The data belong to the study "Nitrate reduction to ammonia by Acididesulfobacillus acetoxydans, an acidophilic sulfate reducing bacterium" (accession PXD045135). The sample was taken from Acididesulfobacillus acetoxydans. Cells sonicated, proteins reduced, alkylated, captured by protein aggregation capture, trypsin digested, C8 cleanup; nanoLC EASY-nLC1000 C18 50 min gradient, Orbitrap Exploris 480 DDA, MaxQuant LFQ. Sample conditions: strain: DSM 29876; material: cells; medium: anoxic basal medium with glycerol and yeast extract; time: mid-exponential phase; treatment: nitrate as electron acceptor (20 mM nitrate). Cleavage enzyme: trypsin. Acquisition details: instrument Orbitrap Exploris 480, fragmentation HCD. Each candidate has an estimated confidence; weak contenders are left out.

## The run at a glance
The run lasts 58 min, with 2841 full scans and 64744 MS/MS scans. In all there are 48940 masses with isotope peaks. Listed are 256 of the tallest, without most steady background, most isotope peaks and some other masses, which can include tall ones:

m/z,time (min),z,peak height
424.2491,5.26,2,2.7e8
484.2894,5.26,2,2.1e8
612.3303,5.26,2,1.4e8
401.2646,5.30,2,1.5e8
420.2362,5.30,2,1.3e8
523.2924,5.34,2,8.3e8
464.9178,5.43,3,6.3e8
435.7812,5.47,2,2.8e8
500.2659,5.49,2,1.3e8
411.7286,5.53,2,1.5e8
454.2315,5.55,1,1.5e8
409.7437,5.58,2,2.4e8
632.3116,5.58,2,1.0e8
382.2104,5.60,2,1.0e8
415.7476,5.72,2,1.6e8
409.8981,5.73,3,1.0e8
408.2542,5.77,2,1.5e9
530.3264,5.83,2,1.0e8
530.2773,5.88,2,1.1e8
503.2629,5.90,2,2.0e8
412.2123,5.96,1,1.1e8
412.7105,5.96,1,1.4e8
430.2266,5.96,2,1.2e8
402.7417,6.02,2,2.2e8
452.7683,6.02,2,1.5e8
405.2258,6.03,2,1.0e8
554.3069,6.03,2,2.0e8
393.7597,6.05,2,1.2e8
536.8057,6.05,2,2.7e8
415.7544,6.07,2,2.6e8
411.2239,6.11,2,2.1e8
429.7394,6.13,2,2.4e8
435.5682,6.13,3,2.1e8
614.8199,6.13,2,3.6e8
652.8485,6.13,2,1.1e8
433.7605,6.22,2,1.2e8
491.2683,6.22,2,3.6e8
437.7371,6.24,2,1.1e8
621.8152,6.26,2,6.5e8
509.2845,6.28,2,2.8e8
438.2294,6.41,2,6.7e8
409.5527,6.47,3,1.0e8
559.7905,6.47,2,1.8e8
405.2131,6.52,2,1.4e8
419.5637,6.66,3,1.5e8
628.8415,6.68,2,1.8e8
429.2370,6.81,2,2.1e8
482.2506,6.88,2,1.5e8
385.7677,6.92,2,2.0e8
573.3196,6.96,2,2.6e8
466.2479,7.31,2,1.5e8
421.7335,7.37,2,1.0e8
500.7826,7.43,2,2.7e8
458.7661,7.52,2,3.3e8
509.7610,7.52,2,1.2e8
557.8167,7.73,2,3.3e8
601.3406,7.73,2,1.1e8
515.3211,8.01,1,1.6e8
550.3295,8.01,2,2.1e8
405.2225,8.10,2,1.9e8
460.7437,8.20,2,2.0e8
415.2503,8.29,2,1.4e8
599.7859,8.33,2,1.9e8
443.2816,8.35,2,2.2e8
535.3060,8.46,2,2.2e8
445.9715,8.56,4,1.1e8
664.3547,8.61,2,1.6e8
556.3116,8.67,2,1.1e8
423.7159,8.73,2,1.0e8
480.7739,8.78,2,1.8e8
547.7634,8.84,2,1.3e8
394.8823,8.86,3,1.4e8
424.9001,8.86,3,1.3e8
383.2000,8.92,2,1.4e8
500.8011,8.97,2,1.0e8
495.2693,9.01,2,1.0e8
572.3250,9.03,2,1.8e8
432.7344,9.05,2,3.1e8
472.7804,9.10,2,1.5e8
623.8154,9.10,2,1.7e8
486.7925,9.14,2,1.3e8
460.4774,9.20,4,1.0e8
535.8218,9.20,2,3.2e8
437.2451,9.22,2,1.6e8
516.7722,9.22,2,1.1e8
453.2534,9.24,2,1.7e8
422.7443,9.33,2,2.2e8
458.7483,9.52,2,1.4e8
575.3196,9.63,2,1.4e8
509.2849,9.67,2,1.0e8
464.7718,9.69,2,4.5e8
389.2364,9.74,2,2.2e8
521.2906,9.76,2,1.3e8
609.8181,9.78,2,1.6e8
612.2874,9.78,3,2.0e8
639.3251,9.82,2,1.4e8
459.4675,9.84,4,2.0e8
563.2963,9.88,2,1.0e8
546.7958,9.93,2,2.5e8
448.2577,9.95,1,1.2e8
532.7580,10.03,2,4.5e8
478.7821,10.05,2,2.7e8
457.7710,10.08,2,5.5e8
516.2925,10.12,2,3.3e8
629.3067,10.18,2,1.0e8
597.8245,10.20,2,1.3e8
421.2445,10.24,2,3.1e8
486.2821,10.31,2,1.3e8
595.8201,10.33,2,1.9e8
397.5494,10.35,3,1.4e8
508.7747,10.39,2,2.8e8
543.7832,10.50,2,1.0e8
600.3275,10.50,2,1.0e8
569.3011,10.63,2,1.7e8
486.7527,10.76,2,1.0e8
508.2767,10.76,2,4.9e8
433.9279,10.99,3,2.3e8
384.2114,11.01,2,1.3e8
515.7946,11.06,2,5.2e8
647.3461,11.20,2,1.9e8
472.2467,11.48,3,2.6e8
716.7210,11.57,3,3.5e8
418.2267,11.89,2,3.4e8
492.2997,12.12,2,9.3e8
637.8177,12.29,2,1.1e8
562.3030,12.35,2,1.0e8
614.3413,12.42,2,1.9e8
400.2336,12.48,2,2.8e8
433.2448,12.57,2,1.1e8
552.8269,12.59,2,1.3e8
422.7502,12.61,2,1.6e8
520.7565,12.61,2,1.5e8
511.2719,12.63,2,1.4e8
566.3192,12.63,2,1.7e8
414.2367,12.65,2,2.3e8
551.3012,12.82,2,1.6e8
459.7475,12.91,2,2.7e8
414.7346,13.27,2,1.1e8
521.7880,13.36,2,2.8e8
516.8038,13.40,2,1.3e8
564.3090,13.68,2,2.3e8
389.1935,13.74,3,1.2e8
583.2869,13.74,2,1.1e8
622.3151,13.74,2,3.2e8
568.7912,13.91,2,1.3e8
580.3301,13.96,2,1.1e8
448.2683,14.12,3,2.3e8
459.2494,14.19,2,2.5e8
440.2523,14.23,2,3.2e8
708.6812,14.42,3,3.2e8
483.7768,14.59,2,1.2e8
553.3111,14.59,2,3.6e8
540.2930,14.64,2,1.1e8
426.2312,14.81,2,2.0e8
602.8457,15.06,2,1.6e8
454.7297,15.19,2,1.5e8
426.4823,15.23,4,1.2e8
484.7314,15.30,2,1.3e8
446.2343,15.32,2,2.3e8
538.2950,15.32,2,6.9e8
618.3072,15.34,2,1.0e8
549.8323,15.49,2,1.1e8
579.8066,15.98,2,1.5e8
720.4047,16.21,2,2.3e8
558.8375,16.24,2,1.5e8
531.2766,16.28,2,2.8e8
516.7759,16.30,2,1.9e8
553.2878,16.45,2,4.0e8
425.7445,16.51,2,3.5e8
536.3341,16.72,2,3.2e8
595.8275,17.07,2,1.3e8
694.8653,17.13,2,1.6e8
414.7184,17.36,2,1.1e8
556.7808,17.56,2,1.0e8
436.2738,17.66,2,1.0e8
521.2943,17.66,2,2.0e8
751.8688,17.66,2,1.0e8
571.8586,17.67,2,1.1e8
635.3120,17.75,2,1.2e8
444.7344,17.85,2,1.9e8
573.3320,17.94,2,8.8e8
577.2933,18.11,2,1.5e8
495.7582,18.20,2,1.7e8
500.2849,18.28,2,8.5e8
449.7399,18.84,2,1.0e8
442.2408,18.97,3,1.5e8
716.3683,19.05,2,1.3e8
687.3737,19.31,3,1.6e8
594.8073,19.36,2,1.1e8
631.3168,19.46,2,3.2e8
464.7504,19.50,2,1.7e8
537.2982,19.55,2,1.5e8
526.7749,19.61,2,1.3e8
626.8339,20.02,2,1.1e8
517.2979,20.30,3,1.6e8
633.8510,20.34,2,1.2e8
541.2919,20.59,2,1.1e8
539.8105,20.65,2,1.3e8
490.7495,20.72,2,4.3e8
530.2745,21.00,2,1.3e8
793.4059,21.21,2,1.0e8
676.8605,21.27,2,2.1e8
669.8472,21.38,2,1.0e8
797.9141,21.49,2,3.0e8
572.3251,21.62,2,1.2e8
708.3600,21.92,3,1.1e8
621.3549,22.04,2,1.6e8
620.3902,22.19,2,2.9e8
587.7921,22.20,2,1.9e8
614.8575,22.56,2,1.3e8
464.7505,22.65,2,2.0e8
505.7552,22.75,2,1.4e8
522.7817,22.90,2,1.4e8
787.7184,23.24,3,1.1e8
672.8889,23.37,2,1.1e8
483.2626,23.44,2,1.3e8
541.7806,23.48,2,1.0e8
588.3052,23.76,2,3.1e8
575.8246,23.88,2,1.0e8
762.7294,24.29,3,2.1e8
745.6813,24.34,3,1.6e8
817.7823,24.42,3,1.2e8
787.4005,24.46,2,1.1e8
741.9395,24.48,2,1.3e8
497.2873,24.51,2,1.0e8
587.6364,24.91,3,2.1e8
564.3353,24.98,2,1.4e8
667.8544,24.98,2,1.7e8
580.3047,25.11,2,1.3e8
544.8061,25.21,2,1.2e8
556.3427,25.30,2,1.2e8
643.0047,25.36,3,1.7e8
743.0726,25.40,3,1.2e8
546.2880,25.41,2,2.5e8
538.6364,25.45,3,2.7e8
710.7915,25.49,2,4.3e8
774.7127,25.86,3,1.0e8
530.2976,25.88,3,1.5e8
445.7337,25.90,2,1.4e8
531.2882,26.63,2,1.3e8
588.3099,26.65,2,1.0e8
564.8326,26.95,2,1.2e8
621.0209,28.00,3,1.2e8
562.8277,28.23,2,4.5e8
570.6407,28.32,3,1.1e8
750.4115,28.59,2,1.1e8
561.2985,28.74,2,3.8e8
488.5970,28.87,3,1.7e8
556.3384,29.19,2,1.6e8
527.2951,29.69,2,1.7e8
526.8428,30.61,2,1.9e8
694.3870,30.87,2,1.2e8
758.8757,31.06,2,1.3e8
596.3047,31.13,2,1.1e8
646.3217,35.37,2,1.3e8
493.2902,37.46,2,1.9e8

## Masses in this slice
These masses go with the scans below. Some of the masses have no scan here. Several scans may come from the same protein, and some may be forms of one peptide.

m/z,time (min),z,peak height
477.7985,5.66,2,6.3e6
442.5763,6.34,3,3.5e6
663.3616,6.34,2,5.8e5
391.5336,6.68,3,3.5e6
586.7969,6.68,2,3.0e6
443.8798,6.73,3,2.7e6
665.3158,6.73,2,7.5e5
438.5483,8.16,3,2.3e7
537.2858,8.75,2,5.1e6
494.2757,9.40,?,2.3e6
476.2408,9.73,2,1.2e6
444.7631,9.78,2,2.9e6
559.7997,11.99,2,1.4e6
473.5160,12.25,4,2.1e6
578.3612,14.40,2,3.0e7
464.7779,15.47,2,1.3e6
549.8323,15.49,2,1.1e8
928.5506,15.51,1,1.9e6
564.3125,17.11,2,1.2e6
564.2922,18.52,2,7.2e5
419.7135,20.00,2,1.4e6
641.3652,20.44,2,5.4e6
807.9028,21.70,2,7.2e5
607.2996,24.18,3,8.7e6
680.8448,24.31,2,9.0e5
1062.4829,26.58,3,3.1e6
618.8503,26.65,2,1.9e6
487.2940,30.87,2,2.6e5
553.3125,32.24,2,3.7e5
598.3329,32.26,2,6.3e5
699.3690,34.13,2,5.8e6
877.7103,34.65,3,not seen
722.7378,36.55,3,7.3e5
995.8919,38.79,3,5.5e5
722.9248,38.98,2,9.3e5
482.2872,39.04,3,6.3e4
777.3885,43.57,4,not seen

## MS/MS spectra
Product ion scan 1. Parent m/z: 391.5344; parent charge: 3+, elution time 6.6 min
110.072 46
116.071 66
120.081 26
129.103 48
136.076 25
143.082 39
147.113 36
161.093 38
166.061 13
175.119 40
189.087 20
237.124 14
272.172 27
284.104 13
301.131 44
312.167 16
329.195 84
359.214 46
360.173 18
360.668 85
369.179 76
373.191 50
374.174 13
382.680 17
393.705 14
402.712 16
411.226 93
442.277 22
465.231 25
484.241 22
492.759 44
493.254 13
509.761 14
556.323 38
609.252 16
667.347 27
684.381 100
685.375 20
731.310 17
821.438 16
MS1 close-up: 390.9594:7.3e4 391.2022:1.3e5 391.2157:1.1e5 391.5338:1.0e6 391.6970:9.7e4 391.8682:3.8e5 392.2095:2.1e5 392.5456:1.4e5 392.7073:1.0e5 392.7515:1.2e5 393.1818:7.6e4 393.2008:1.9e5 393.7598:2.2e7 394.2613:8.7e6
Fragment assignments: Imm-H 110.072 | Imm-Y 136.076 | a2 161.093 | y1 175.119 | b2 189.087 | y2 272.172 | int(YH) 301.131 | y3-NH3 312.167 | y3 329.195 | y7-NH3 2+ 402.712 | y7 2+ 411.226 | y4 442.277 | y8-NH3 2+ 484.241 | y8 2+ 492.759 | int(HQNL) 493.254 | y5 556.323 | y6-NH3 667.347 | y6 684.381 | b6 731.310 | y7 821.438
ID: STYHQNLGPR
Est. probability: 0.99
From: Uncharacterized protein (DEACI_1577, A0A8S0WN10)

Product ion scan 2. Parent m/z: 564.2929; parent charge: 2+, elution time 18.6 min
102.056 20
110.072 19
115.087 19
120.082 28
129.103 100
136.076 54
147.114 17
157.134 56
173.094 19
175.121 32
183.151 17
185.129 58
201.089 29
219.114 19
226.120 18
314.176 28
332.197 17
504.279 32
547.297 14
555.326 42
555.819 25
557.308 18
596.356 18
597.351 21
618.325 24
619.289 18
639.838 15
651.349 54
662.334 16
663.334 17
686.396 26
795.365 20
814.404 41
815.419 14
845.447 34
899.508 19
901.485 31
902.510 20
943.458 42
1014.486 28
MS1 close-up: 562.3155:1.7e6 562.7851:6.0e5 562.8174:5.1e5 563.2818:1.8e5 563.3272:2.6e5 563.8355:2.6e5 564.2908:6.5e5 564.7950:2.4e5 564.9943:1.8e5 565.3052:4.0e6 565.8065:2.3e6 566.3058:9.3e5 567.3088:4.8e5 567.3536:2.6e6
Fragment assignments: Imm-E 102.056 | Imm-F 120.082 | y1-H2O 129.103 | Imm-Y 136.076 | y1 147.114 | a2 157.134 | b2 185.129 | b3 314.176 | y3 332.197 | y5 504.279 | y6 651.349 | y7 814.404 | y8 943.458 | y9 1014.486
ID: LAEYFTAQGK
Est. probability: 0.99
From: tRNA pseudouridine synthase B (truB, A0A8S0Y3X7)

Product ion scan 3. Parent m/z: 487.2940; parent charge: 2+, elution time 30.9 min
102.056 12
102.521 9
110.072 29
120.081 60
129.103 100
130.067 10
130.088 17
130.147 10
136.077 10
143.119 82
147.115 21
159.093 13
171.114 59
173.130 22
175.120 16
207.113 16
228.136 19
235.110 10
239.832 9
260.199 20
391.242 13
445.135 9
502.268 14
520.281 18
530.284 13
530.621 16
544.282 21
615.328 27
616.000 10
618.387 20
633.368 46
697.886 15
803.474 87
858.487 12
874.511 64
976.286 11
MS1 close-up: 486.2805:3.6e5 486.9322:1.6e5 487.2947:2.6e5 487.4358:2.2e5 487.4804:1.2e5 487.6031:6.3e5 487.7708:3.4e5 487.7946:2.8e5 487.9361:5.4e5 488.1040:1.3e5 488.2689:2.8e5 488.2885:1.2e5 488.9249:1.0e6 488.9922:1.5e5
Fragment assignments: Imm-E 102.056 | y1-H2O 129.103 | y1-NH3 130.088 | a2 143.119 | y1 147.115 | b2 171.114 | b3 228.136 | y2 260.199 | y3 391.242 | y4-H2O 502.268 | y4 520.281 | y5 633.368 | y7 803.474 | y8 874.511
ID: VAGILEMIK
Est. probability: 0.99
From: Anaerobic nitric oxide reductase flavorubredoxin (DEACI_1566, A0A8S0WYQ5)

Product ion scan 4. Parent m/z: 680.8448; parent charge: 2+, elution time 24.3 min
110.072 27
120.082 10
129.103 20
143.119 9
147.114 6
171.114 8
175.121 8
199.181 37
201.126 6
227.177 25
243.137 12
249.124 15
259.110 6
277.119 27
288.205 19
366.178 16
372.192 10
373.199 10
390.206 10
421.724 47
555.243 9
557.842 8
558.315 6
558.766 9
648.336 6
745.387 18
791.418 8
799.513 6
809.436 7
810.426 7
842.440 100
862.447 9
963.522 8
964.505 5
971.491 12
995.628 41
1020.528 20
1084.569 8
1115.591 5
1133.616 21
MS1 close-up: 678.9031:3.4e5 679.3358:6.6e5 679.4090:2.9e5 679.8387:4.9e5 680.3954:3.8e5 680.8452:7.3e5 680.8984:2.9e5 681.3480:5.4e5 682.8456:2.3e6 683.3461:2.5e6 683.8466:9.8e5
Fragment assignments: Imm-F 120.082 | y1 175.121 | int(LE) 243.137 | a2 249.124 | b2-H2O 259.110 | b2 277.119 | y2 288.205 | b3-H2O 372.192 | y7 2+ 373.199 | b3 390.206 | y8 2+ 421.724 | int(PPASSD) 555.243 | y6 648.336 | y7 745.387 | y8 842.440 | y9 971.491 | y10 1084.569
ID: EFLEPPASSDLR
Est. probability: 0.99
From: Methylase involved in ubiquinone/menaquinone biosynthesis (DEACI_0583, A0A8S0WG03)

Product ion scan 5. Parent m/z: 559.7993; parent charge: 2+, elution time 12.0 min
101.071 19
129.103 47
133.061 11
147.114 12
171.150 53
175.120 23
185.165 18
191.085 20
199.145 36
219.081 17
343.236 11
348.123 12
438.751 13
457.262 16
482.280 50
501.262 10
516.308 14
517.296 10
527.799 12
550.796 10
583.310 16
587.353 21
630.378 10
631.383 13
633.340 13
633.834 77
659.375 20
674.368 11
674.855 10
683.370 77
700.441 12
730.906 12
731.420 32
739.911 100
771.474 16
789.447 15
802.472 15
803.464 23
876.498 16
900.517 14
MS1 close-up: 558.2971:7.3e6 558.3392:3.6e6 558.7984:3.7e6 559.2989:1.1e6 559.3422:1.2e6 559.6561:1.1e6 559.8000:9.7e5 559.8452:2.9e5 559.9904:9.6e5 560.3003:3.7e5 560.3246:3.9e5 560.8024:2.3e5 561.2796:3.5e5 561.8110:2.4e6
Fragment assignments: Imm-Q 101.071 | y1-H2O 129.103 | y1 147.114 | a2 191.085 | b2 219.081 | b3 348.123 | parent-CH4SO 2+ 527.799 | parent-H2O 2+ 550.796 | y6 587.353 | y7 700.441 | y8 771.474 | y9 900.517
ID: M[Oxidation]AEAIAAGIQK
Est. probability: 0.99
From: Anaerobic nitric oxide reductase flavorubredoxin (DEACI_1566, A0A8S0WYQ5)

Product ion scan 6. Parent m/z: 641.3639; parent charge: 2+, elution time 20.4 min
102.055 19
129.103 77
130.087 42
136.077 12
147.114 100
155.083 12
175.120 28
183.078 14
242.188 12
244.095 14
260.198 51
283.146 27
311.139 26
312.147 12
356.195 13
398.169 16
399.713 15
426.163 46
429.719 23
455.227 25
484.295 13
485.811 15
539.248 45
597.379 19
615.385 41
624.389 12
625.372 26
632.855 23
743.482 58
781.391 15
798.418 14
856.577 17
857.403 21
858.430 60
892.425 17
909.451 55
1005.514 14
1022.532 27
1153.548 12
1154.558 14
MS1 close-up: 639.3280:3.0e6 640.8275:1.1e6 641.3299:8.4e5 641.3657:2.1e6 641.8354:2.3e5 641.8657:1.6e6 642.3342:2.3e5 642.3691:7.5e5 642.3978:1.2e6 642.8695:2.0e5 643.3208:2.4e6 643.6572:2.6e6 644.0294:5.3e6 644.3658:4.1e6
Fragment assignments: Imm-E 102.055 | y1-H2O 129.103 | y1-NH3 130.087 | y1 147.114 | a2 155.083 | b2 183.078 | y2-H2O 242.188 | int(EN) 244.095 | y2 260.198 | int(NQL) 356.195 | a4 398.169 | b4 426.163 | b8 2+ 455.227 | y8 2+ 485.811 | b5 539.248 | y5 615.385 | parent-NH3 2+ 632.855 | y6 743.482 | b7 781.391 | b8-NH3 892.425 | b8 909.451 | b9-NH3 1005.514 | b9 1022.532
ID: [Gln->pyro-Glu]-QAENLKNQLIK
Est. probability: 0.99
From: ATP-dependent RNA helicase CshA (DEACI_0370, A0A8S0Y3W4)

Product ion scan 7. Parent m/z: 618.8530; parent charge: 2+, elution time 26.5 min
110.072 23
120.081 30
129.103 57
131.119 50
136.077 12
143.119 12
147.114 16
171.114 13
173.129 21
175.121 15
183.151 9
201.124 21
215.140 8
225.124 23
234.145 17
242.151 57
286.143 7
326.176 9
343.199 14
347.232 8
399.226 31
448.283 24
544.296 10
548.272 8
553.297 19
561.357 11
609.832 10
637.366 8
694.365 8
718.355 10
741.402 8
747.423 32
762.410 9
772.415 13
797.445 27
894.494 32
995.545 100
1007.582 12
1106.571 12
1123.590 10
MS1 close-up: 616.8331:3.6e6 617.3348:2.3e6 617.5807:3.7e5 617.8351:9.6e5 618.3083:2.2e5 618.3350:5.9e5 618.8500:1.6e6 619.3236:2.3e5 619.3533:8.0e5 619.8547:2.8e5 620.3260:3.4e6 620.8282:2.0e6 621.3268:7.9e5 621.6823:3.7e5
Fragment assignments: Imm-F 120.081 | y1-H2O 129.103 | y1 147.114 | int(LS-CO) 173.129 | int(LS) 201.124 | int(IT) 215.140 | b2-NH3 225.124 | y2 234.145 | b2 242.151 | b3-NH3 326.176 | b3 343.199 | y3 347.232 | y4 448.283 | y10-H2O 2+ 553.297 | y5 561.357 | parent-H2O 2+ 609.832 | y7 747.423 | y8 894.494 | y9 995.545 | y10-NH3 1106.571 | y10 1123.590
ID: LQTFGEITLSK
Est. probability: 0.99
From: ATP-dependent RNA helicase CshA (DEACI_0370, A0A8S0Y3W4)

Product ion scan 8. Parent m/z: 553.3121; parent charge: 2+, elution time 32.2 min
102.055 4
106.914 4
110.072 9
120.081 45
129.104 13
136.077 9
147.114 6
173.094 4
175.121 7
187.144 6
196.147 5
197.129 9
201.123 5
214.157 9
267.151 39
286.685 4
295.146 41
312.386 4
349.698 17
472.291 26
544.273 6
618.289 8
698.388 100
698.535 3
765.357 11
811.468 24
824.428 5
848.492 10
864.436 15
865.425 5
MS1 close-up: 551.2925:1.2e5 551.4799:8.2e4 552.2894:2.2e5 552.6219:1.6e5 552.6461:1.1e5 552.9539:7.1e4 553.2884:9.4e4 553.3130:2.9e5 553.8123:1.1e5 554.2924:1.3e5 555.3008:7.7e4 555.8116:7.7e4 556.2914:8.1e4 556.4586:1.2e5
Fragment assignments: Imm-E 102.055 | Imm-F 120.081 | y1 175.121 | int(LS) 201.123 | a2 267.151 | b2 295.146 | y6 2+ 349.698 | y4 472.291 | y6 698.388 | y7 811.468
ID: FFLPEPLSR
Est. probability: 0.98
From: CO dehydrogenase flavoprotein C-terminal domain (DEACI_1791, A0A8S0W2Y9)

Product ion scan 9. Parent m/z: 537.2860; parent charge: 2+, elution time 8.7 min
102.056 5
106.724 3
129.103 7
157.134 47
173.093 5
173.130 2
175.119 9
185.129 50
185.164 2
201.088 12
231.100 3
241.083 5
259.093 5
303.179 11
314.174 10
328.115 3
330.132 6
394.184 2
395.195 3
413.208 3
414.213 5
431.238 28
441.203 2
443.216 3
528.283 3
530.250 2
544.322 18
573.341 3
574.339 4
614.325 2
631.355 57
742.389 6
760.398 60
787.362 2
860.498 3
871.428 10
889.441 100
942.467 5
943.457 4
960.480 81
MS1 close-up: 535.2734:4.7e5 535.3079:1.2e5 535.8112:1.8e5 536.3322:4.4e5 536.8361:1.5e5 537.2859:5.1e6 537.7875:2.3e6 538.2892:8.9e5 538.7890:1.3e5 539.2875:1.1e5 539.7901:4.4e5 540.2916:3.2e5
Fragment assignments: Imm-E 102.056 | a2 157.134 | int(AE-CO) 173.093 | y1 175.119 | b2 185.129 | int(AE) 201.088 | int(EE-CO) 231.100 | int(EE-H2O) 241.083 | int(EE) 259.093 | y2 303.179 | b3 314.174 | int(AEE) 330.132 | y3-NH3 414.213 | y3 431.238 | b4 443.216 | parent-H2O 2+ 528.283 | b5 530.250 | y4 544.322 | y5-NH3 614.325 | y5 631.355 | y6-H2O 742.389 | y6 760.398 | y7-H2O 871.428 | y7 889.441 | y8-H2O 942.467 | y8-NH3 943.457 | y8 960.480
ID: IAEESIQQR
Est. probability: 0.99
From: DNA polymerase III, clamp loader complex, gamma/delta/delta subunit, C-terminal (DEACI_1484, A0A8S0WG33)

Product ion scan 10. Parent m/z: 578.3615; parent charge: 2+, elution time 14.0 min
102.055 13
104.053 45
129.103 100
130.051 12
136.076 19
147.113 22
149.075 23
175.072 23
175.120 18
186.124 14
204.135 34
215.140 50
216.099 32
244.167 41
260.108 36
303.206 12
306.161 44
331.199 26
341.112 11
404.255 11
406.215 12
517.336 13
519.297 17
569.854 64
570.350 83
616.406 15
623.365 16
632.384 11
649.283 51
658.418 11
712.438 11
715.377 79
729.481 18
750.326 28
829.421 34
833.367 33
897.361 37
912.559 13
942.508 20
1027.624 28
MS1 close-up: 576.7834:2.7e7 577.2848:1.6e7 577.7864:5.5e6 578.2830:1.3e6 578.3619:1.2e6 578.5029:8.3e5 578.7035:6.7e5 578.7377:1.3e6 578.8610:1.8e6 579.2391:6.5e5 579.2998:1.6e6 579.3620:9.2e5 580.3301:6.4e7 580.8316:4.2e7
Fragment assignments: y1-H2O 129.103 | y1 147.113 | b2 186.124 | y2 244.167 | y3 331.199 | b8-H2O 2+ 404.255 | parent-NH3 2+ 569.854 | y6 658.418 | b7 712.438 | b9 912.559 | y10 1027.624
ID: KGQAITLISPK
Est. probability: 0.99
From: ATP-dependent RNA helicase CshA (DEACI_0370, A0A8S0Y3W4)

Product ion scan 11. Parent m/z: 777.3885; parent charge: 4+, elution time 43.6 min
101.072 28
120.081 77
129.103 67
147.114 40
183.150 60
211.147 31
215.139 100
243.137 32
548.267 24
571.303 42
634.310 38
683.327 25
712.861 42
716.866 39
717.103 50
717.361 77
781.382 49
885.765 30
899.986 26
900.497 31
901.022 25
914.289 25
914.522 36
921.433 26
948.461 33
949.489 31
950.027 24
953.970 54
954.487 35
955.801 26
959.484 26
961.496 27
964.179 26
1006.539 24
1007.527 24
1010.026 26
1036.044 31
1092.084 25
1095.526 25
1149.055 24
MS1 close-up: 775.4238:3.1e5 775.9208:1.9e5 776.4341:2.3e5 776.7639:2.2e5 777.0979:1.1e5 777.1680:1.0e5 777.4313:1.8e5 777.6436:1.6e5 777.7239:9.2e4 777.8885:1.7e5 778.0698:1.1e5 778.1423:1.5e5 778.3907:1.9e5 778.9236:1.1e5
Fragment assignments: y1-H2O 129.103 | y1 147.114 | a2 215.139 | b2 243.137 | int(PLEDID) 683.327 | y14 2+ 712.861 | y15 2+ 781.382 | y10-H2O 1006.539 | y10-NH3 1007.527 | y19 2+ 1010.026 | y21 2+ 1149.055
ID: EIPLEDIDYIVMNHVEGDHSGALPALMK
Est. probability: 0.60
Alternative assignments: another sequence or form (confidence 0.40)
From: Anaerobic nitric oxide reductase flavorubredoxin (DEACI_1566, A0A8S0WYQ5), if the peptide is right

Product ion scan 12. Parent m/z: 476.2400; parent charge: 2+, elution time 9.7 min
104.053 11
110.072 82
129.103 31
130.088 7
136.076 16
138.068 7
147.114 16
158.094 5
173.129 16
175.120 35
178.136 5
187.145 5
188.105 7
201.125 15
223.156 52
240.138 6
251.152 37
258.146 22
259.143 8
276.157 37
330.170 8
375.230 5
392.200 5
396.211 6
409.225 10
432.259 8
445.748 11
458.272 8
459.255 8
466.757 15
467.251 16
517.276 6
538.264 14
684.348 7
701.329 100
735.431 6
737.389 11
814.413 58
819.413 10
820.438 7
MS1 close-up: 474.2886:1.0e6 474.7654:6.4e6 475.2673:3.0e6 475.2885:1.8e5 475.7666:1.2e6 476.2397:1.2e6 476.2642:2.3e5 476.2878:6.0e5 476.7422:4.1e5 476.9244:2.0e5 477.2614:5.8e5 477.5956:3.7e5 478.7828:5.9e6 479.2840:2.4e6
Fragment assignments: Imm-H 110.072 | Imm-Y 136.076 | y1-NH3 158.094 | y1 175.120 | a2 223.156 | b2 251.152 | y3 409.225 | y4 538.264 | y5 701.329 | y6 814.413
ID: HLYEYAR
Est. probability: 0.99
From: tRNA pseudouridine synthase B (truB, A0A8S0Y3X7)

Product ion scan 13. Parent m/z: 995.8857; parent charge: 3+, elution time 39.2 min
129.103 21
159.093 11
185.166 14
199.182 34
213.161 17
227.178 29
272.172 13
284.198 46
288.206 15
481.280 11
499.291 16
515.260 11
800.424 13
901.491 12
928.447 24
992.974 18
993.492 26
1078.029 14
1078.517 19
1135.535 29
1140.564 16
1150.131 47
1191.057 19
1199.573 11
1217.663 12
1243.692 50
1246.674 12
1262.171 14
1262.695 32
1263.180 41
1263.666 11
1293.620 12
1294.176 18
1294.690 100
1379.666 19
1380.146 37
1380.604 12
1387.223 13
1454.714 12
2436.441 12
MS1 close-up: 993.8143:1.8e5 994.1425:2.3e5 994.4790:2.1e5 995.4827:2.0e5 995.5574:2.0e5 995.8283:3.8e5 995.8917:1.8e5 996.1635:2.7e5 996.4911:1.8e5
Fragment assignments: no assignments
ID: no confident match

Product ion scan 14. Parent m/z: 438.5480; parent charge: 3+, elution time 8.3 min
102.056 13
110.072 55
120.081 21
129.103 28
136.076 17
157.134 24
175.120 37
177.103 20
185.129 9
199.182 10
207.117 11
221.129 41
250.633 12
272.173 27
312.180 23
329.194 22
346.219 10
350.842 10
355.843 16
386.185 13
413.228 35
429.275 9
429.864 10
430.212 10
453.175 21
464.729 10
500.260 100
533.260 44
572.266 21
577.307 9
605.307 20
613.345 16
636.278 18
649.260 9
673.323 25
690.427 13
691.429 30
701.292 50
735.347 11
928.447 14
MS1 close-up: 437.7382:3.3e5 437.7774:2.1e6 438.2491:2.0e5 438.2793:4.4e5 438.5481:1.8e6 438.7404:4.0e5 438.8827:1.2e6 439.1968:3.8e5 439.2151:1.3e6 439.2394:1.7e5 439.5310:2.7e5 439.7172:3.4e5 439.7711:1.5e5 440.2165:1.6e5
Fragment assignments: Imm-E 102.056 | Imm-H 110.072 | Imm-F 120.081 | y1 175.120 | y3 2+ 207.117 | a2 221.129 | y4 2+ 250.633 | y2 312.180 | y9 3+ 355.843 | b3 386.185 | y3 413.228 | int(HGEE) 453.175 | y8 2+ 464.729 | y4 500.260 | y9 2+ 533.260 | y5 613.345 | b6 701.292 | y8 928.447
ID: TFHGEELSTHR
Est. probability: 0.99
From: Anaerobic nitric oxide reductase flavorubredoxin (DEACI_1566, A0A8S0WYQ5)

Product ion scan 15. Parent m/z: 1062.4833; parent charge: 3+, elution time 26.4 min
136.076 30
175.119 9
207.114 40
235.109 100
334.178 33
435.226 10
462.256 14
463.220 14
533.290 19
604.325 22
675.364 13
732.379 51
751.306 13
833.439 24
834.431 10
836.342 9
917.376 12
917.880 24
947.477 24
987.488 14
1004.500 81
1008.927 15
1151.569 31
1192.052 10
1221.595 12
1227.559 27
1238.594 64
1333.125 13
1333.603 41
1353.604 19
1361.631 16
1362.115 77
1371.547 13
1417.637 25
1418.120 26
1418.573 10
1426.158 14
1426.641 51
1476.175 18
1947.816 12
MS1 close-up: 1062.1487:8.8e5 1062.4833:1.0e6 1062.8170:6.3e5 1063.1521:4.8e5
Fragment assignments: Imm-Y 136.076 | y1 175.119 | a2 207.114 | b2 235.109 | b3 334.178 | a4 435.226 | y4 462.256 | b4 463.220 | y5 533.290 | y6 604.325 | y7 675.364 | y8 732.379 | y9 833.439 | b16 2+ 917.880 | y10 947.477 | y11-NH3 987.488 | y11 1004.500 | b18-H2O 2+ 1008.927 | y12 1151.569 | y22 2+ 1192.052 | y13-NH3 1221.595 | y23 2+ 1227.559 | y13 1238.594 | y25 2+ 1333.603 | y26-NH3 2+ 1353.604 | y26 2+ 1362.115 | y27-H2O 2+ 1417.637 | y27-NH3 2+ 1418.120 | y27 2+ 1426.641 | y28 2+ 1476.175 | b17 1947.816
ID: YAVEGPDAEQ[Deamidated]REEDDEISFGNTGAAAGMVR
Est. probability: 0.85
Alternative assignments: another sequence or form (confidence 0.15)
From: ATP-dependent RNA helicase CshA (DEACI_0370, A0A8S0Y3W4)

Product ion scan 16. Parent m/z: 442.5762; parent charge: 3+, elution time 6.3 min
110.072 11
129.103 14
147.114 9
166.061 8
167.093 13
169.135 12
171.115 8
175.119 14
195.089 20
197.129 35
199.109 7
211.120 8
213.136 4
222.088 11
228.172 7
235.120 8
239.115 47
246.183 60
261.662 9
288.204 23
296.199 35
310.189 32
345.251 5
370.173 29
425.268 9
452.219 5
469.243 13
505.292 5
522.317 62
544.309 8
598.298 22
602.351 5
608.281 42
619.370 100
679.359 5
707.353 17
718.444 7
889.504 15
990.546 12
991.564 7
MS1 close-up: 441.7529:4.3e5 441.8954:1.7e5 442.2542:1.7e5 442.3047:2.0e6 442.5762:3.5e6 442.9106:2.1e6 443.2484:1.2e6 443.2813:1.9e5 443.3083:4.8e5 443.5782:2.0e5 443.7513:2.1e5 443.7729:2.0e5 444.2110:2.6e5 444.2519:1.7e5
Fragment assignments: Imm-H 110.072 | int(VP-CO) 169.135 | int(PT-CO) 171.115 | y1 175.119 | int(VP) 197.129 | int(PT) 199.109 | a2 211.120 | y3 2+ 213.136 | int(HP) 235.120 | b2 239.115 | y4 2+ 261.662 | y2 288.204 | y5 2+ 310.189 | int(PTGN) 370.173 | y3 425.268 | int(PTGNV) 469.243 | y4-NH3 505.292 | y4 522.317 | y10 2+ 544.309 | y5-NH3 602.351 | b6 608.281 | y5 619.370 | a7 679.359 | b7 707.353 | y6 718.444 | y8 889.504 | y9 990.546
ID: THPTGNVPPHLR
Est. probability: 0.99
From: DNA polymerase III, clamp loader complex, gamma/delta/delta subunit, C-terminal (DEACI_1484, A0A8S0WG33)

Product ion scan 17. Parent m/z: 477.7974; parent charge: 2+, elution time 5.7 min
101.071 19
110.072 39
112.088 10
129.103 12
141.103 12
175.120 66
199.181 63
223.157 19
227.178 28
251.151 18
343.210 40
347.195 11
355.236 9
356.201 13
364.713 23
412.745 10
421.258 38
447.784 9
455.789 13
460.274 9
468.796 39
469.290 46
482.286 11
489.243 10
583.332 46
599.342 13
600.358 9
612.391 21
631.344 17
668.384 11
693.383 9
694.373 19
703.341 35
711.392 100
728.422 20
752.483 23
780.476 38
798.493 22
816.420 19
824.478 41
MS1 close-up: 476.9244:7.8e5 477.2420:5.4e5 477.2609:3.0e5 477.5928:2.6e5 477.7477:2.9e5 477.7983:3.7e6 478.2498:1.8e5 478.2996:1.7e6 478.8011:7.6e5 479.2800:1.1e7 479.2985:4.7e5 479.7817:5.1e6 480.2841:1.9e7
Fragment assignments: Imm-Q 101.071 | Imm-R-NH3 112.088 | y1 175.120 | a2 199.181 | b2 227.178 | y3 343.210 | b3 355.236 | y6-NH3 2+ 356.201 | y6 2+ 364.713 | y7-NH3 2+ 412.745 | y7 2+ 421.258 | parent-H2O 2+ 468.796 | parent-NH3 2+ 469.290 | y4-NH3 482.286 | y5-NH3 583.332 | y5 600.358 | b5 612.391 | y6-NH3 711.392 | y6 728.422 | a7 752.483 | b7 780.476 | y7-NH3 824.478
ID: ILQTRPAR
Est. probability: 0.99
From: tRNA pseudouridine synthase B (truB, A0A8S0Y3X7)

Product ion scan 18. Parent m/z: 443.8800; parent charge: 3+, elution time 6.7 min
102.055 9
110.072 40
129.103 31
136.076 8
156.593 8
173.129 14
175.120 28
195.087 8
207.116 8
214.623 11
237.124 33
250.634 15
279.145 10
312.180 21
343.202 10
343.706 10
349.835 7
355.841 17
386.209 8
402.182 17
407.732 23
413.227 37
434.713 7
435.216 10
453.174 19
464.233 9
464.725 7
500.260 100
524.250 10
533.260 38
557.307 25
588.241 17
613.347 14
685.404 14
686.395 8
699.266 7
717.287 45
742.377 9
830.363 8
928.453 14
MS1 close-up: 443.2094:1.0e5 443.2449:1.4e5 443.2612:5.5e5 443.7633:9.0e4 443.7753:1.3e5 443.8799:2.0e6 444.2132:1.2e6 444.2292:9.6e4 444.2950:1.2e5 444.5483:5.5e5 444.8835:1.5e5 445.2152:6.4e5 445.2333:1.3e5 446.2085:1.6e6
Fragment assignments: no assignments
ID: unassigned

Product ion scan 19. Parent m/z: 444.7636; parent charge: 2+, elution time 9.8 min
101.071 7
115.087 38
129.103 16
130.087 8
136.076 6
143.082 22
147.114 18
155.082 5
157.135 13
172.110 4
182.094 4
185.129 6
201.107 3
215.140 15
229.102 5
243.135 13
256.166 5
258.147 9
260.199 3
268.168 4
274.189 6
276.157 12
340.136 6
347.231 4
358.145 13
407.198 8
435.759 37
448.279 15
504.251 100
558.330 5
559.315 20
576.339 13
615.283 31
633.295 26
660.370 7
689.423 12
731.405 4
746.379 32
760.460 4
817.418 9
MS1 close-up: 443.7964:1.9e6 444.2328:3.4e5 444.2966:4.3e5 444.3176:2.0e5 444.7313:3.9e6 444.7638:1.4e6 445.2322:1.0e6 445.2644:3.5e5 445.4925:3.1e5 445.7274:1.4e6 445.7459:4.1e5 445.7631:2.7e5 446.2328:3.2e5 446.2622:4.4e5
Fragment assignments: a1 101.071 | y1-H2O 129.103 | y1-NH3 130.087 | y1 147.114 | a2 172.110 | b2-H2O 182.094 | y2 260.199 | y3 347.231 | parent-H2O 2+ 435.759 | y4 448.279 | y5-H2O 558.330 | y5-NH3 559.315 | y5 576.339 | y6 689.423 | y7 760.460
ID: QAIQTSLK
Est. probability: 0.99
From: DNA topoisomerase 1 (topA, A0A8S0X0G0)

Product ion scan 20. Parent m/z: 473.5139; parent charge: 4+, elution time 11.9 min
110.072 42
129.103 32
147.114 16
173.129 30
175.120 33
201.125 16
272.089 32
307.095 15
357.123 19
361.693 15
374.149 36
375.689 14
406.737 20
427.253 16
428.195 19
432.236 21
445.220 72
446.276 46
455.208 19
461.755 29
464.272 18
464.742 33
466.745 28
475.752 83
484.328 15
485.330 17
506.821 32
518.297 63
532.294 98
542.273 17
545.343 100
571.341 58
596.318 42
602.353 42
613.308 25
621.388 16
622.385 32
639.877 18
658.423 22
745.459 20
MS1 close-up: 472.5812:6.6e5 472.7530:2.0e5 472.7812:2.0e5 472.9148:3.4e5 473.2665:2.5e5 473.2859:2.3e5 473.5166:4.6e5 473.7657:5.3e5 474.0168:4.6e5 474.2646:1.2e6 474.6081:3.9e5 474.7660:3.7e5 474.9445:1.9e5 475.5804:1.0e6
Fragment assignments: Imm-H 110.072 | y1 175.120 | b7 2+ 375.689 | y9 2+ 506.821 | b5 542.273 | y10 2+ 571.341 | b6 613.308 | y11 2+ 639.877
ID: GRAQEAHEAIRPTSVLR
Est. probability: 0.90
From: DNA topoisomerase 1 (topA, A0A8S0X0G0)

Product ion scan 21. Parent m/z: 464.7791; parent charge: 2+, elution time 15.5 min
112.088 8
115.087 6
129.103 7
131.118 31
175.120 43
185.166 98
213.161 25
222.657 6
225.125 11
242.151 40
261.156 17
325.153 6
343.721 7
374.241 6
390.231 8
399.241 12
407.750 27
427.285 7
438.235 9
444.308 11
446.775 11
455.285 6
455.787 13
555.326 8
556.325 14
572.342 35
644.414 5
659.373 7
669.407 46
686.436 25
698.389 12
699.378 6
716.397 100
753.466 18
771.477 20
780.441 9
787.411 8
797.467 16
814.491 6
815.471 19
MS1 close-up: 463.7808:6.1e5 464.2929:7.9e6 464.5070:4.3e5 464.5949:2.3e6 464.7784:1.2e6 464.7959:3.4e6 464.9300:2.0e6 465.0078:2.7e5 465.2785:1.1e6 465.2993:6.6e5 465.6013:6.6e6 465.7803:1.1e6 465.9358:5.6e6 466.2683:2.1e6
Fragment assignments: y1-H2O 129.103 | a2 185.166 | b2 213.161 | y2 261.156 | y3 374.241 | y5 572.342 | y6 659.373 | y7-H2O 698.389 | y7 716.397 | y8 815.471
ID: LVGSPTINK
Est. probability: 0.99
From: Anaerobic nitric oxide reductase flavorubredoxin (DEACI_1566, A0A8S0WYQ5)

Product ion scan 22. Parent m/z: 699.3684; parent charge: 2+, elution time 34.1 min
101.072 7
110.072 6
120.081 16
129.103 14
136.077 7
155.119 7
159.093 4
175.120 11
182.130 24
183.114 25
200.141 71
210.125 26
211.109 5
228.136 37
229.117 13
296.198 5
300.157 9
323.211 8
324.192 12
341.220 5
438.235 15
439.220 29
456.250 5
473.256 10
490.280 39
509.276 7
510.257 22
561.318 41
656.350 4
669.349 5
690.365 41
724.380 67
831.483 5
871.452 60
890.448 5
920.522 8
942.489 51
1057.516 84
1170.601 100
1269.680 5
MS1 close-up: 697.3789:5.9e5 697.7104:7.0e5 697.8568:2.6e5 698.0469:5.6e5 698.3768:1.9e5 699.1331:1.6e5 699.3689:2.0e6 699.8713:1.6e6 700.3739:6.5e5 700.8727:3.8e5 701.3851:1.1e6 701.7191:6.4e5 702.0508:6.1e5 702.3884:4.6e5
Fragment assignments: a1 101.072 | Imm-F 120.081 | Imm-Y 136.077 | y1 175.120 | a2 200.141 | b2-H2O 210.125 | b2-NH3 211.109 | b2 228.136 | int(ID) 229.117 | int(IDA) 300.157 | b3-H2O 323.211 | b3-NH3 324.192 | b3 341.220 | b4-H2O 438.235 | b4-NH3 439.220 | b4 456.250 | y4-NH3 473.256 | y4 490.280 | b5-H2O 509.276 | b5-NH3 510.257 | y5 561.318 | b6-H2O 656.350 | parent-H2O 2+ 690.365 | y6 724.380 | y7 871.452 | b8-H2O 890.448 | y8 942.489 | y9 1057.516 | y10 1170.601 | y11 1269.680
ID: QVIDAFYAPFAR
Est. probability: 0.99
From: DNA topoisomerase 1 (topA, A0A8S0X0G0)

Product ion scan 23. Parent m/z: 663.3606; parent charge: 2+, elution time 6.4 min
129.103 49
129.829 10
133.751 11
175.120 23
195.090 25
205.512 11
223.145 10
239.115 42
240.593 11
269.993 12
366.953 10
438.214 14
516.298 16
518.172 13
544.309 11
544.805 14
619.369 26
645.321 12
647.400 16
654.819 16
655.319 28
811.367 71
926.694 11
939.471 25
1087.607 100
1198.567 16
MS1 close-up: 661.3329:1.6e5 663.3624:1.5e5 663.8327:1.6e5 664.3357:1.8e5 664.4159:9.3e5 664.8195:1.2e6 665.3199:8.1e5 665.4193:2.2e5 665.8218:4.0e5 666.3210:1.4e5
Same neutral mass as scan 16, in a different charge state and at about the same time. Shared peaks include that scan's b2, y1, y5 and y10 2+.
Fragment assignments: y1 175.120 | b2 239.115 | y10 2+ 544.309 | y10 2+ M+1 544.805 | y5 619.369 | y10 1087.607
ID: THPTGNVPPHLR
Est. probability: 0.90
From: DNA polymerase III, clamp loader complex, gamma/delta/delta subunit, C-terminal (DEACI_1484, A0A8S0WG33)

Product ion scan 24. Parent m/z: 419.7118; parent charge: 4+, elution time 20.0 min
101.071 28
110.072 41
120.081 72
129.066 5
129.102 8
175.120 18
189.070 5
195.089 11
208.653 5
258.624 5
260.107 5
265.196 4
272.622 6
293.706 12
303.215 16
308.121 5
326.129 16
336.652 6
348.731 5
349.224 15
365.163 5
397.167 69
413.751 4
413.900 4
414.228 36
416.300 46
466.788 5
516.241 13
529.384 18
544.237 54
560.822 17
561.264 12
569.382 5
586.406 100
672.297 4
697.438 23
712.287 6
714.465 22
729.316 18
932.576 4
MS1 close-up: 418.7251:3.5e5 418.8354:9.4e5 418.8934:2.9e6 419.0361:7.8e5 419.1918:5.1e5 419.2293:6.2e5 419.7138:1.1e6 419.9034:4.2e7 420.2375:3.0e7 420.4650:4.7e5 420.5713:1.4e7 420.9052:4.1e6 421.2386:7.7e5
Fragment assignments: no assignments
ID: no reliable match
Part of the spectrum fits: HGMAFQGLLKR [z=3] - y1 175.120 | b2 195.089 | y2 303.215 | b3 326.129 | b4 397.167 | y3 416.300 | y4 529.384 | b5 544.237 | y5 586.406 | b6 672.297 | y6 714.465 | b7 729.316

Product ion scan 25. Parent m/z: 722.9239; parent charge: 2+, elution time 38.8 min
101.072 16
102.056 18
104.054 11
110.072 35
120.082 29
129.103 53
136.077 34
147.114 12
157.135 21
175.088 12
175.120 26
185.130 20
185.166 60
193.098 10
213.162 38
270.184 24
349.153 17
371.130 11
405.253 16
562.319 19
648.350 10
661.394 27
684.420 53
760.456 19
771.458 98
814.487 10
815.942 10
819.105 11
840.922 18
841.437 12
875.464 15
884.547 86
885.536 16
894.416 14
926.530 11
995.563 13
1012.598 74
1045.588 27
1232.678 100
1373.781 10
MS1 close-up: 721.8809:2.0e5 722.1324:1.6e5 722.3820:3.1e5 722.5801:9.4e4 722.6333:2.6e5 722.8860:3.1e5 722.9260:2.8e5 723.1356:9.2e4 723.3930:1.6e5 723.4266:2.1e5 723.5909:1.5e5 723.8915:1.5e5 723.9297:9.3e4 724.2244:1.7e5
Fragment assignments: Imm-Q 101.072 | Imm-Y 136.077 | y1 175.120 | a2 185.166 | b2 213.162 | b3 270.184 | int(GYQ) 349.153 | y5 684.420 | y6 771.458 | y7 884.547 | y8-NH3 995.563 | y8 1012.598 | y10 1232.678
ID: LVGYQLSPLLWR
Est. probability: 0.99
From: DNA topoisomerase 1 (topA, A0A8S0X0G0)

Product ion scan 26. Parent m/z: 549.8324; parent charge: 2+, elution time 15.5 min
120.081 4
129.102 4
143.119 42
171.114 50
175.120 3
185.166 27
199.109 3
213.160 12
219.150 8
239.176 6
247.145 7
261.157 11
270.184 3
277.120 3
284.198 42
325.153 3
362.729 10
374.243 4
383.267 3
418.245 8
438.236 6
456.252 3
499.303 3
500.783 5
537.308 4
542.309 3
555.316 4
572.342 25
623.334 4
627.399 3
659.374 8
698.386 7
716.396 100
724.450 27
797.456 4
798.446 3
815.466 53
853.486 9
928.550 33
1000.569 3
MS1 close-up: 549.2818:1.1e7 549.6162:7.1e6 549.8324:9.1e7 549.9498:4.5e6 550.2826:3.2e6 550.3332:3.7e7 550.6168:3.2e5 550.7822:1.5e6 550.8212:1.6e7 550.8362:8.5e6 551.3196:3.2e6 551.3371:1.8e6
Against scan 21, the neutral mass is about 170.11 Da heavier. The two peak together, so the shorter may have broken off the longer in the ion source. Shared peaks include scan 21's y2, y3, y5, y6, y7 and y8. Moved by the same mass: scan 21's b2 to 383.267 (b4 here).
Fragment assignments: y1-H2O 129.102 | a2 143.119 | b2 171.114 | int(VL-CO) 185.166 | int(PT) 199.109 | int(VL) 213.160 | y2 261.157 | int(LVG) 270.184 | b3 284.198 | y3 374.243 | b4 383.267 | y5-NH3 555.316 | y5 572.342 | y6 659.374 | y7-H2O 698.386 | y7 716.396 | y8-H2O 797.456 | y8-NH3 798.446 | y8 815.466 | y9 928.550
ID: AVLVGSPTINK
Est. probability: 0.99
From: Anaerobic nitric oxide reductase flavorubredoxin (DEACI_1566, A0A8S0WYQ5)

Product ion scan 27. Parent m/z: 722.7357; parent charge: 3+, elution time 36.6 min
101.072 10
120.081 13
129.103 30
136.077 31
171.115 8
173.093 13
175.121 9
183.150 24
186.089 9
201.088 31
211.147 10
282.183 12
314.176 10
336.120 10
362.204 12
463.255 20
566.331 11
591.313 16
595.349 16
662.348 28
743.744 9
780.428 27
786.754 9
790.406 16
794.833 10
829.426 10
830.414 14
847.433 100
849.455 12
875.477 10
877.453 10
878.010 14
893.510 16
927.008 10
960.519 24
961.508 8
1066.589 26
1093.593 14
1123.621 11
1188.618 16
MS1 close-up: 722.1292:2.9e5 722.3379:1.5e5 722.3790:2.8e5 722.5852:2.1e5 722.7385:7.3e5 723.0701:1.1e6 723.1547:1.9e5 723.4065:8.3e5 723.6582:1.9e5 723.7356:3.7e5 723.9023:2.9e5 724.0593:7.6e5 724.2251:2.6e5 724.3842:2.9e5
Fragment assignments: Imm-Q 101.072 | y1-H2O 129.103 | int(IG) 171.115 | a2 173.093 | int(LP-CO) 183.150 | int(GQ) 186.089 | b2 201.088 | int(LP) 211.147 | int(ALP) 282.183 | b3 314.176 | y4 362.204 | y5 463.255 | int(PLALNG) 566.331 | y6 591.313 | b6 595.349 | y7 662.348 | y8 790.406 | y9-H2O 829.426 | y9-NH3 830.414 | y9 847.433 | y19 2+ 927.008 | y10 960.519 | b11 1093.593 | y12 1188.618
ID: EALPLALNGVDLIGQAQTGTGK
Est. probability: 0.99
From: ATP-dependent RNA helicase CshA (DEACI_0370, A0A8S0Y3W4)

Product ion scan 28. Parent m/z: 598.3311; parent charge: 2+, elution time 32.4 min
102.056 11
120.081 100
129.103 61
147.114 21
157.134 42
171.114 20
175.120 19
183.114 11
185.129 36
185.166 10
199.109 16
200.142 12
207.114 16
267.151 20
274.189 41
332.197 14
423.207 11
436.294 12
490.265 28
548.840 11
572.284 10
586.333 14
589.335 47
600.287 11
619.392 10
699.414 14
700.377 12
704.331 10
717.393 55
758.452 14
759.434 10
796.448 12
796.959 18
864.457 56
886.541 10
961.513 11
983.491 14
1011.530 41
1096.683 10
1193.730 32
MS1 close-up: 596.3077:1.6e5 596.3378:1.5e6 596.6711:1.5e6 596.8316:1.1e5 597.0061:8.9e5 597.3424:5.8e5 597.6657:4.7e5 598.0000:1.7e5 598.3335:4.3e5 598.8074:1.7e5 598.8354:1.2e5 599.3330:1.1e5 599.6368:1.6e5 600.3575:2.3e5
Fragment assignments: Imm-F 120.081 | a2 157.134 | y1 175.120 | b2 185.129 | y2 274.189 | b3 332.197 | int(FFQ) 423.207 | y4 490.265 | y5 589.335 | y6 717.393 | y7 864.457 | y8 1011.530
ID: ALFFQVTDVR
Est. probability: 0.99
From: DNA topoisomerase 1 (topA, A0A8S0X0G0)

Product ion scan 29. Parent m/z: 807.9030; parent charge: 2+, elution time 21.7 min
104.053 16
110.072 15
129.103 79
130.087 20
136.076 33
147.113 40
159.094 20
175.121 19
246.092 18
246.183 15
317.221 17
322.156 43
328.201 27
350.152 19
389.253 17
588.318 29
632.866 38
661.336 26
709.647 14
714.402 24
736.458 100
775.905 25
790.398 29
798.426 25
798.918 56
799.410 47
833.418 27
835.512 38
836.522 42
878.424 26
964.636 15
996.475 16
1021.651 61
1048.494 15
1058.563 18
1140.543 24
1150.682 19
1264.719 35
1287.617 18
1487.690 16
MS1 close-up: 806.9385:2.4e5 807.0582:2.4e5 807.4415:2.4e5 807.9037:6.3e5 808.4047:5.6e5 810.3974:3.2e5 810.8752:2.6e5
Fragment assignments: y1-H2O 129.103 | y1-NH3 130.087 | Imm-Y 136.076 | y1 147.113 | Imm-W 159.094 | y2 246.183 | y3 317.221 | b4 328.201 | y8 833.418 | y9 996.475 | y11 1140.543 | y12 1287.617
ID: KGAAFGSYGWSGEAVK
Est. probability: 0.90
From: Anaerobic nitric oxide reductase flavorubredoxin (DEACI_1566, A0A8S0WYQ5)

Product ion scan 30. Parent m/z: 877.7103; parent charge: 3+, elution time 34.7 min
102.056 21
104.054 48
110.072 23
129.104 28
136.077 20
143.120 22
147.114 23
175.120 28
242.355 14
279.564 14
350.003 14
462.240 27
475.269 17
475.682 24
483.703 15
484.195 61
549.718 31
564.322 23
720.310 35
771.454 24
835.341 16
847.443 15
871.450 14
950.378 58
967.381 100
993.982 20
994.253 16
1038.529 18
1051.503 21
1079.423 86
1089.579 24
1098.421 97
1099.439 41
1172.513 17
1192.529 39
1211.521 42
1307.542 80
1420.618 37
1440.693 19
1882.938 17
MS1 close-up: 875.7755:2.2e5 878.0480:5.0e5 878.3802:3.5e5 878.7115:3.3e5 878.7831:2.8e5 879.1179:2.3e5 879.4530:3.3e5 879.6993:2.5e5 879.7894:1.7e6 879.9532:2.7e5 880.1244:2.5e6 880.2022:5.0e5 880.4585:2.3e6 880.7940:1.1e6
Fragment assignments: Imm-E 102.056 | Imm-M 104.054 | Imm-H 110.072 | y1-H2O 129.104 | a2 143.120 | y1 147.114 | y3 462.240 | y7 2+ 475.682 | b9 2+ 484.195 | b10 2+ 549.718 | y5 720.310 | y6 835.341 | y7 950.378 | b9 967.381 | y8 1079.423 | b10 1098.421 | y9 1192.529 | b11 1211.521 | y10 1307.542 | y11 1420.618
ID: LGHDDEGNEMLLDIEDDEEWEK
Est. probability: 0.90
From: UPF0473 protein DEACI_1497 (DEACI_1497, A0A8S0Y337)

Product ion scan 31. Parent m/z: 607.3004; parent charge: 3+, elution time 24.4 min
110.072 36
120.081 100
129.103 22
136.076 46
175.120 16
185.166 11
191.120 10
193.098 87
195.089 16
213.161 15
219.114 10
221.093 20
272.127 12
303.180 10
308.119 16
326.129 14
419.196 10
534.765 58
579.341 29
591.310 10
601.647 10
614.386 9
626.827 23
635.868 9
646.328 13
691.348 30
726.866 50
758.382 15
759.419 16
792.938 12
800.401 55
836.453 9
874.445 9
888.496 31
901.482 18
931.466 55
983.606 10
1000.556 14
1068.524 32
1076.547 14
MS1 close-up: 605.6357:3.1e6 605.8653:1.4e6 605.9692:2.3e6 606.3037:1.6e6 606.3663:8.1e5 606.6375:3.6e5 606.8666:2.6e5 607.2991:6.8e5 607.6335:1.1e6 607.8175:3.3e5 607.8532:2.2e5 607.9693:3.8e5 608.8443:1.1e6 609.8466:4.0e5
Fragment assignments: Imm-H 110.072 | Imm-F 120.081 | Imm-Y 136.076 | y1 175.120 | int(FA-CO) 191.120 | a2 193.098 | int(HG) 195.089 | int(FA) 219.114 | b2 221.093 | int(AEA) 272.127 | y2 303.180 | int(FAEA) 419.196 | y9 2+ 534.765 | y10 2+ 591.310 | y11 2+ 626.827 | y5 646.328 | y12 2+ 691.348 | y13 2+ 726.866 | y6 759.419 | y14 2+ 800.401 | y7 874.445 | y8 931.466 | y9 1068.524
ID: GYFAEALHGDLSQQQR
Est. probability: 0.99
From: ATP-dependent RNA helicase CshA (DEACI_0370, A0A8S0Y3W4)

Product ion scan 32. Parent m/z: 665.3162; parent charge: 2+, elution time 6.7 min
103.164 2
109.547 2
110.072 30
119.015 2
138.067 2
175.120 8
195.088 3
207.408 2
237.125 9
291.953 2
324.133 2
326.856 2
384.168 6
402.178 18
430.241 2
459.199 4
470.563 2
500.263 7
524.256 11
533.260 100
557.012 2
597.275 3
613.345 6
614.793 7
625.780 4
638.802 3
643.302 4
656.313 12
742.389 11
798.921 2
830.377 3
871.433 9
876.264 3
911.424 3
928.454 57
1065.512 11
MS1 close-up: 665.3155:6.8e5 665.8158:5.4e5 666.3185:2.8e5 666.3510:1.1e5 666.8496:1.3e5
Fragment assignments: no assignments
ID: none found

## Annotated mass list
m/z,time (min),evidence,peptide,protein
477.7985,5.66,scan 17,ILQTRPAR,truB
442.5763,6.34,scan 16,THPTGNVPPHLR,"DNA polymerase III, clamp loader complex, gamma/delta/delta subunit, C-terminal (A0A8S0WG33)"
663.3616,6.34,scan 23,THPTGNVPPHLR,"DNA polymerase III, clamp loader complex, gamma/delta/delta subunit, C-terminal (A0A8S0WG33)"
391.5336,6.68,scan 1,STYHQNLGPR,Uncharacterized protein (A0A8S0WN10)
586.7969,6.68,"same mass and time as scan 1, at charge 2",STYHQNLGPR,Uncharacterized protein (A0A8S0WN10)
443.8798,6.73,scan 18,unknown,-
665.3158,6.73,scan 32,unknown,-
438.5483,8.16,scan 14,TFHGEELSTHR,Anaerobic nitric oxide reductase flavorubredoxin (A0A8S0WYQ5)
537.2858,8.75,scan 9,IAEESIQQR,"DNA polymerase III, clamp loader complex, gamma/delta/delta subunit, C-terminal (A0A8S0WG33)"
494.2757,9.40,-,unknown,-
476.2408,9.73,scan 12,HLYEYAR,truB
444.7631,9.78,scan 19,QAIQTSLK,topA
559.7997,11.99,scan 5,M[Oxidation]AEAIAAGIQK,Anaerobic nitric oxide reductase flavorubredoxin (A0A8S0WYQ5)
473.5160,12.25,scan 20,GRAQEAHEAIRPTSVLR,topA
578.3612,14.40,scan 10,KGQAITLISPK,ATP-dependent RNA helicase CshA (A0A8S0Y3W4)
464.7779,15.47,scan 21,LVGSPTINK,Anaerobic nitric oxide reductase flavorubredoxin (A0A8S0WYQ5)
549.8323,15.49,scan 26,AVLVGSPTINK,Anaerobic nitric oxide reductase flavorubredoxin (A0A8S0WYQ5)
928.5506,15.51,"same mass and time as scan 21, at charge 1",LVGSPTINK,Anaerobic nitric oxide reductase flavorubredoxin (A0A8S0WYQ5)
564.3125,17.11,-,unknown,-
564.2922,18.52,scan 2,LAEYFTAQGK,truB
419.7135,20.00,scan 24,unknown,-
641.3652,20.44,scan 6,[Gln->pyro-Glu]-QAENLKNQLIK,ATP-dependent RNA helicase CshA (A0A8S0Y3W4)
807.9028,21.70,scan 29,KGAAFGSYGWSGEAVK,Anaerobic nitric oxide reductase flavorubredoxin (A0A8S0WYQ5)
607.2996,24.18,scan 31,GYFAEALHGDLSQQQR,ATP-dependent RNA helicase CshA (A0A8S0Y3W4)
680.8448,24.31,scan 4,EFLEPPASSDLR,Methylase involved in ubiquinone/menaquinone biosynthesis (A0A8S0WG03)
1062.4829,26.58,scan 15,YAVEGPDAEQ[Deamidated]REEDDEISFGNTGAAAGMVR,ATP-dependent RNA helicase CshA (A0A8S0Y3W4)
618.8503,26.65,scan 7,LQTFGEITLSK,ATP-dependent RNA helicase CshA (A0A8S0Y3W4)
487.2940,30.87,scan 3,VAGILEMIK,Anaerobic nitric oxide reductase flavorubredoxin (A0A8S0WYQ5)
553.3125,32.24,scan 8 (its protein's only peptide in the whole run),FFLPEPLSR,CO dehydrogenase flavoprotein C-terminal domain (A0A8S0W2Y9) (rests on one peptide)
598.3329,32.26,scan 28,ALFFQVTDVR,topA
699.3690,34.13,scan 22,QVIDAFYAPFAR,topA
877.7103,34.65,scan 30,LGHDDEGNEMLLDIEDDEEWEK,UPF0473 protein DEACI_1497 (A0A8S0Y337)
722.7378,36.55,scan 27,EALPLALNGVDLIGQAQTGTGK,ATP-dependent RNA helicase CshA (A0A8S0Y3W4)
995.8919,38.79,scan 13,unknown,-
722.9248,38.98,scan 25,LVGYQLSPLLWR,topA
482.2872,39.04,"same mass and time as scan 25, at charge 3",LVGYQLSPLLWR,topA
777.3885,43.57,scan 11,EIPLEDIDYIVMNHVEGDHSGALPALMK (uncertain),"Anaerobic nitric oxide reductase flavorubredoxin (A0A8S0WYQ5), if the peptide is right"

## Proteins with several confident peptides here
- Scans 2, 12 and 17: 3 peptides of tRNA pseudouridine synthase B (truB, A0A8S0Y3X7). These scans cover residues 55-64, 85-92 and 125-131 of its 294 residues.
- Scans 3, 5, 14, 21, 26 and 29: 6 peptides of Anaerobic nitric oxide reductase flavorubredoxin (DEACI_1566, A0A8S0WYQ5). These scans cover residues 21-31, 266-276, 305-315, 321-329 and 337-352 of its 396 residues. Scan 11 may belong here too.
- Scans 6, 7, 10, 15, 27 and 31: 6 peptides of ATP-dependent RNA helicase CshA (DEACI_0370, A0A8S0Y3W4). These scans cover residues 6-16, 36-57, 270-285, 343-353, 384-394 and 427-456 of its 531 residues.
- Scans 9, 16 and 23: 2 peptides of DNA polymerase III, clamp loader complex, gamma/delta/delta subunit, C-terminal (DEACI_1484, A0A8S0WG33). These scans cover residues 236-244 and 362-373 of its 438 residues.
- Scans 19, 20, 22, 25 and 28: 5 peptides of DNA topoisomerase 1 (topA, A0A8S0X0G0). These scans cover residues 116-123, 145-156, 233-242, 338-354 and 548-559 of its 700 residues.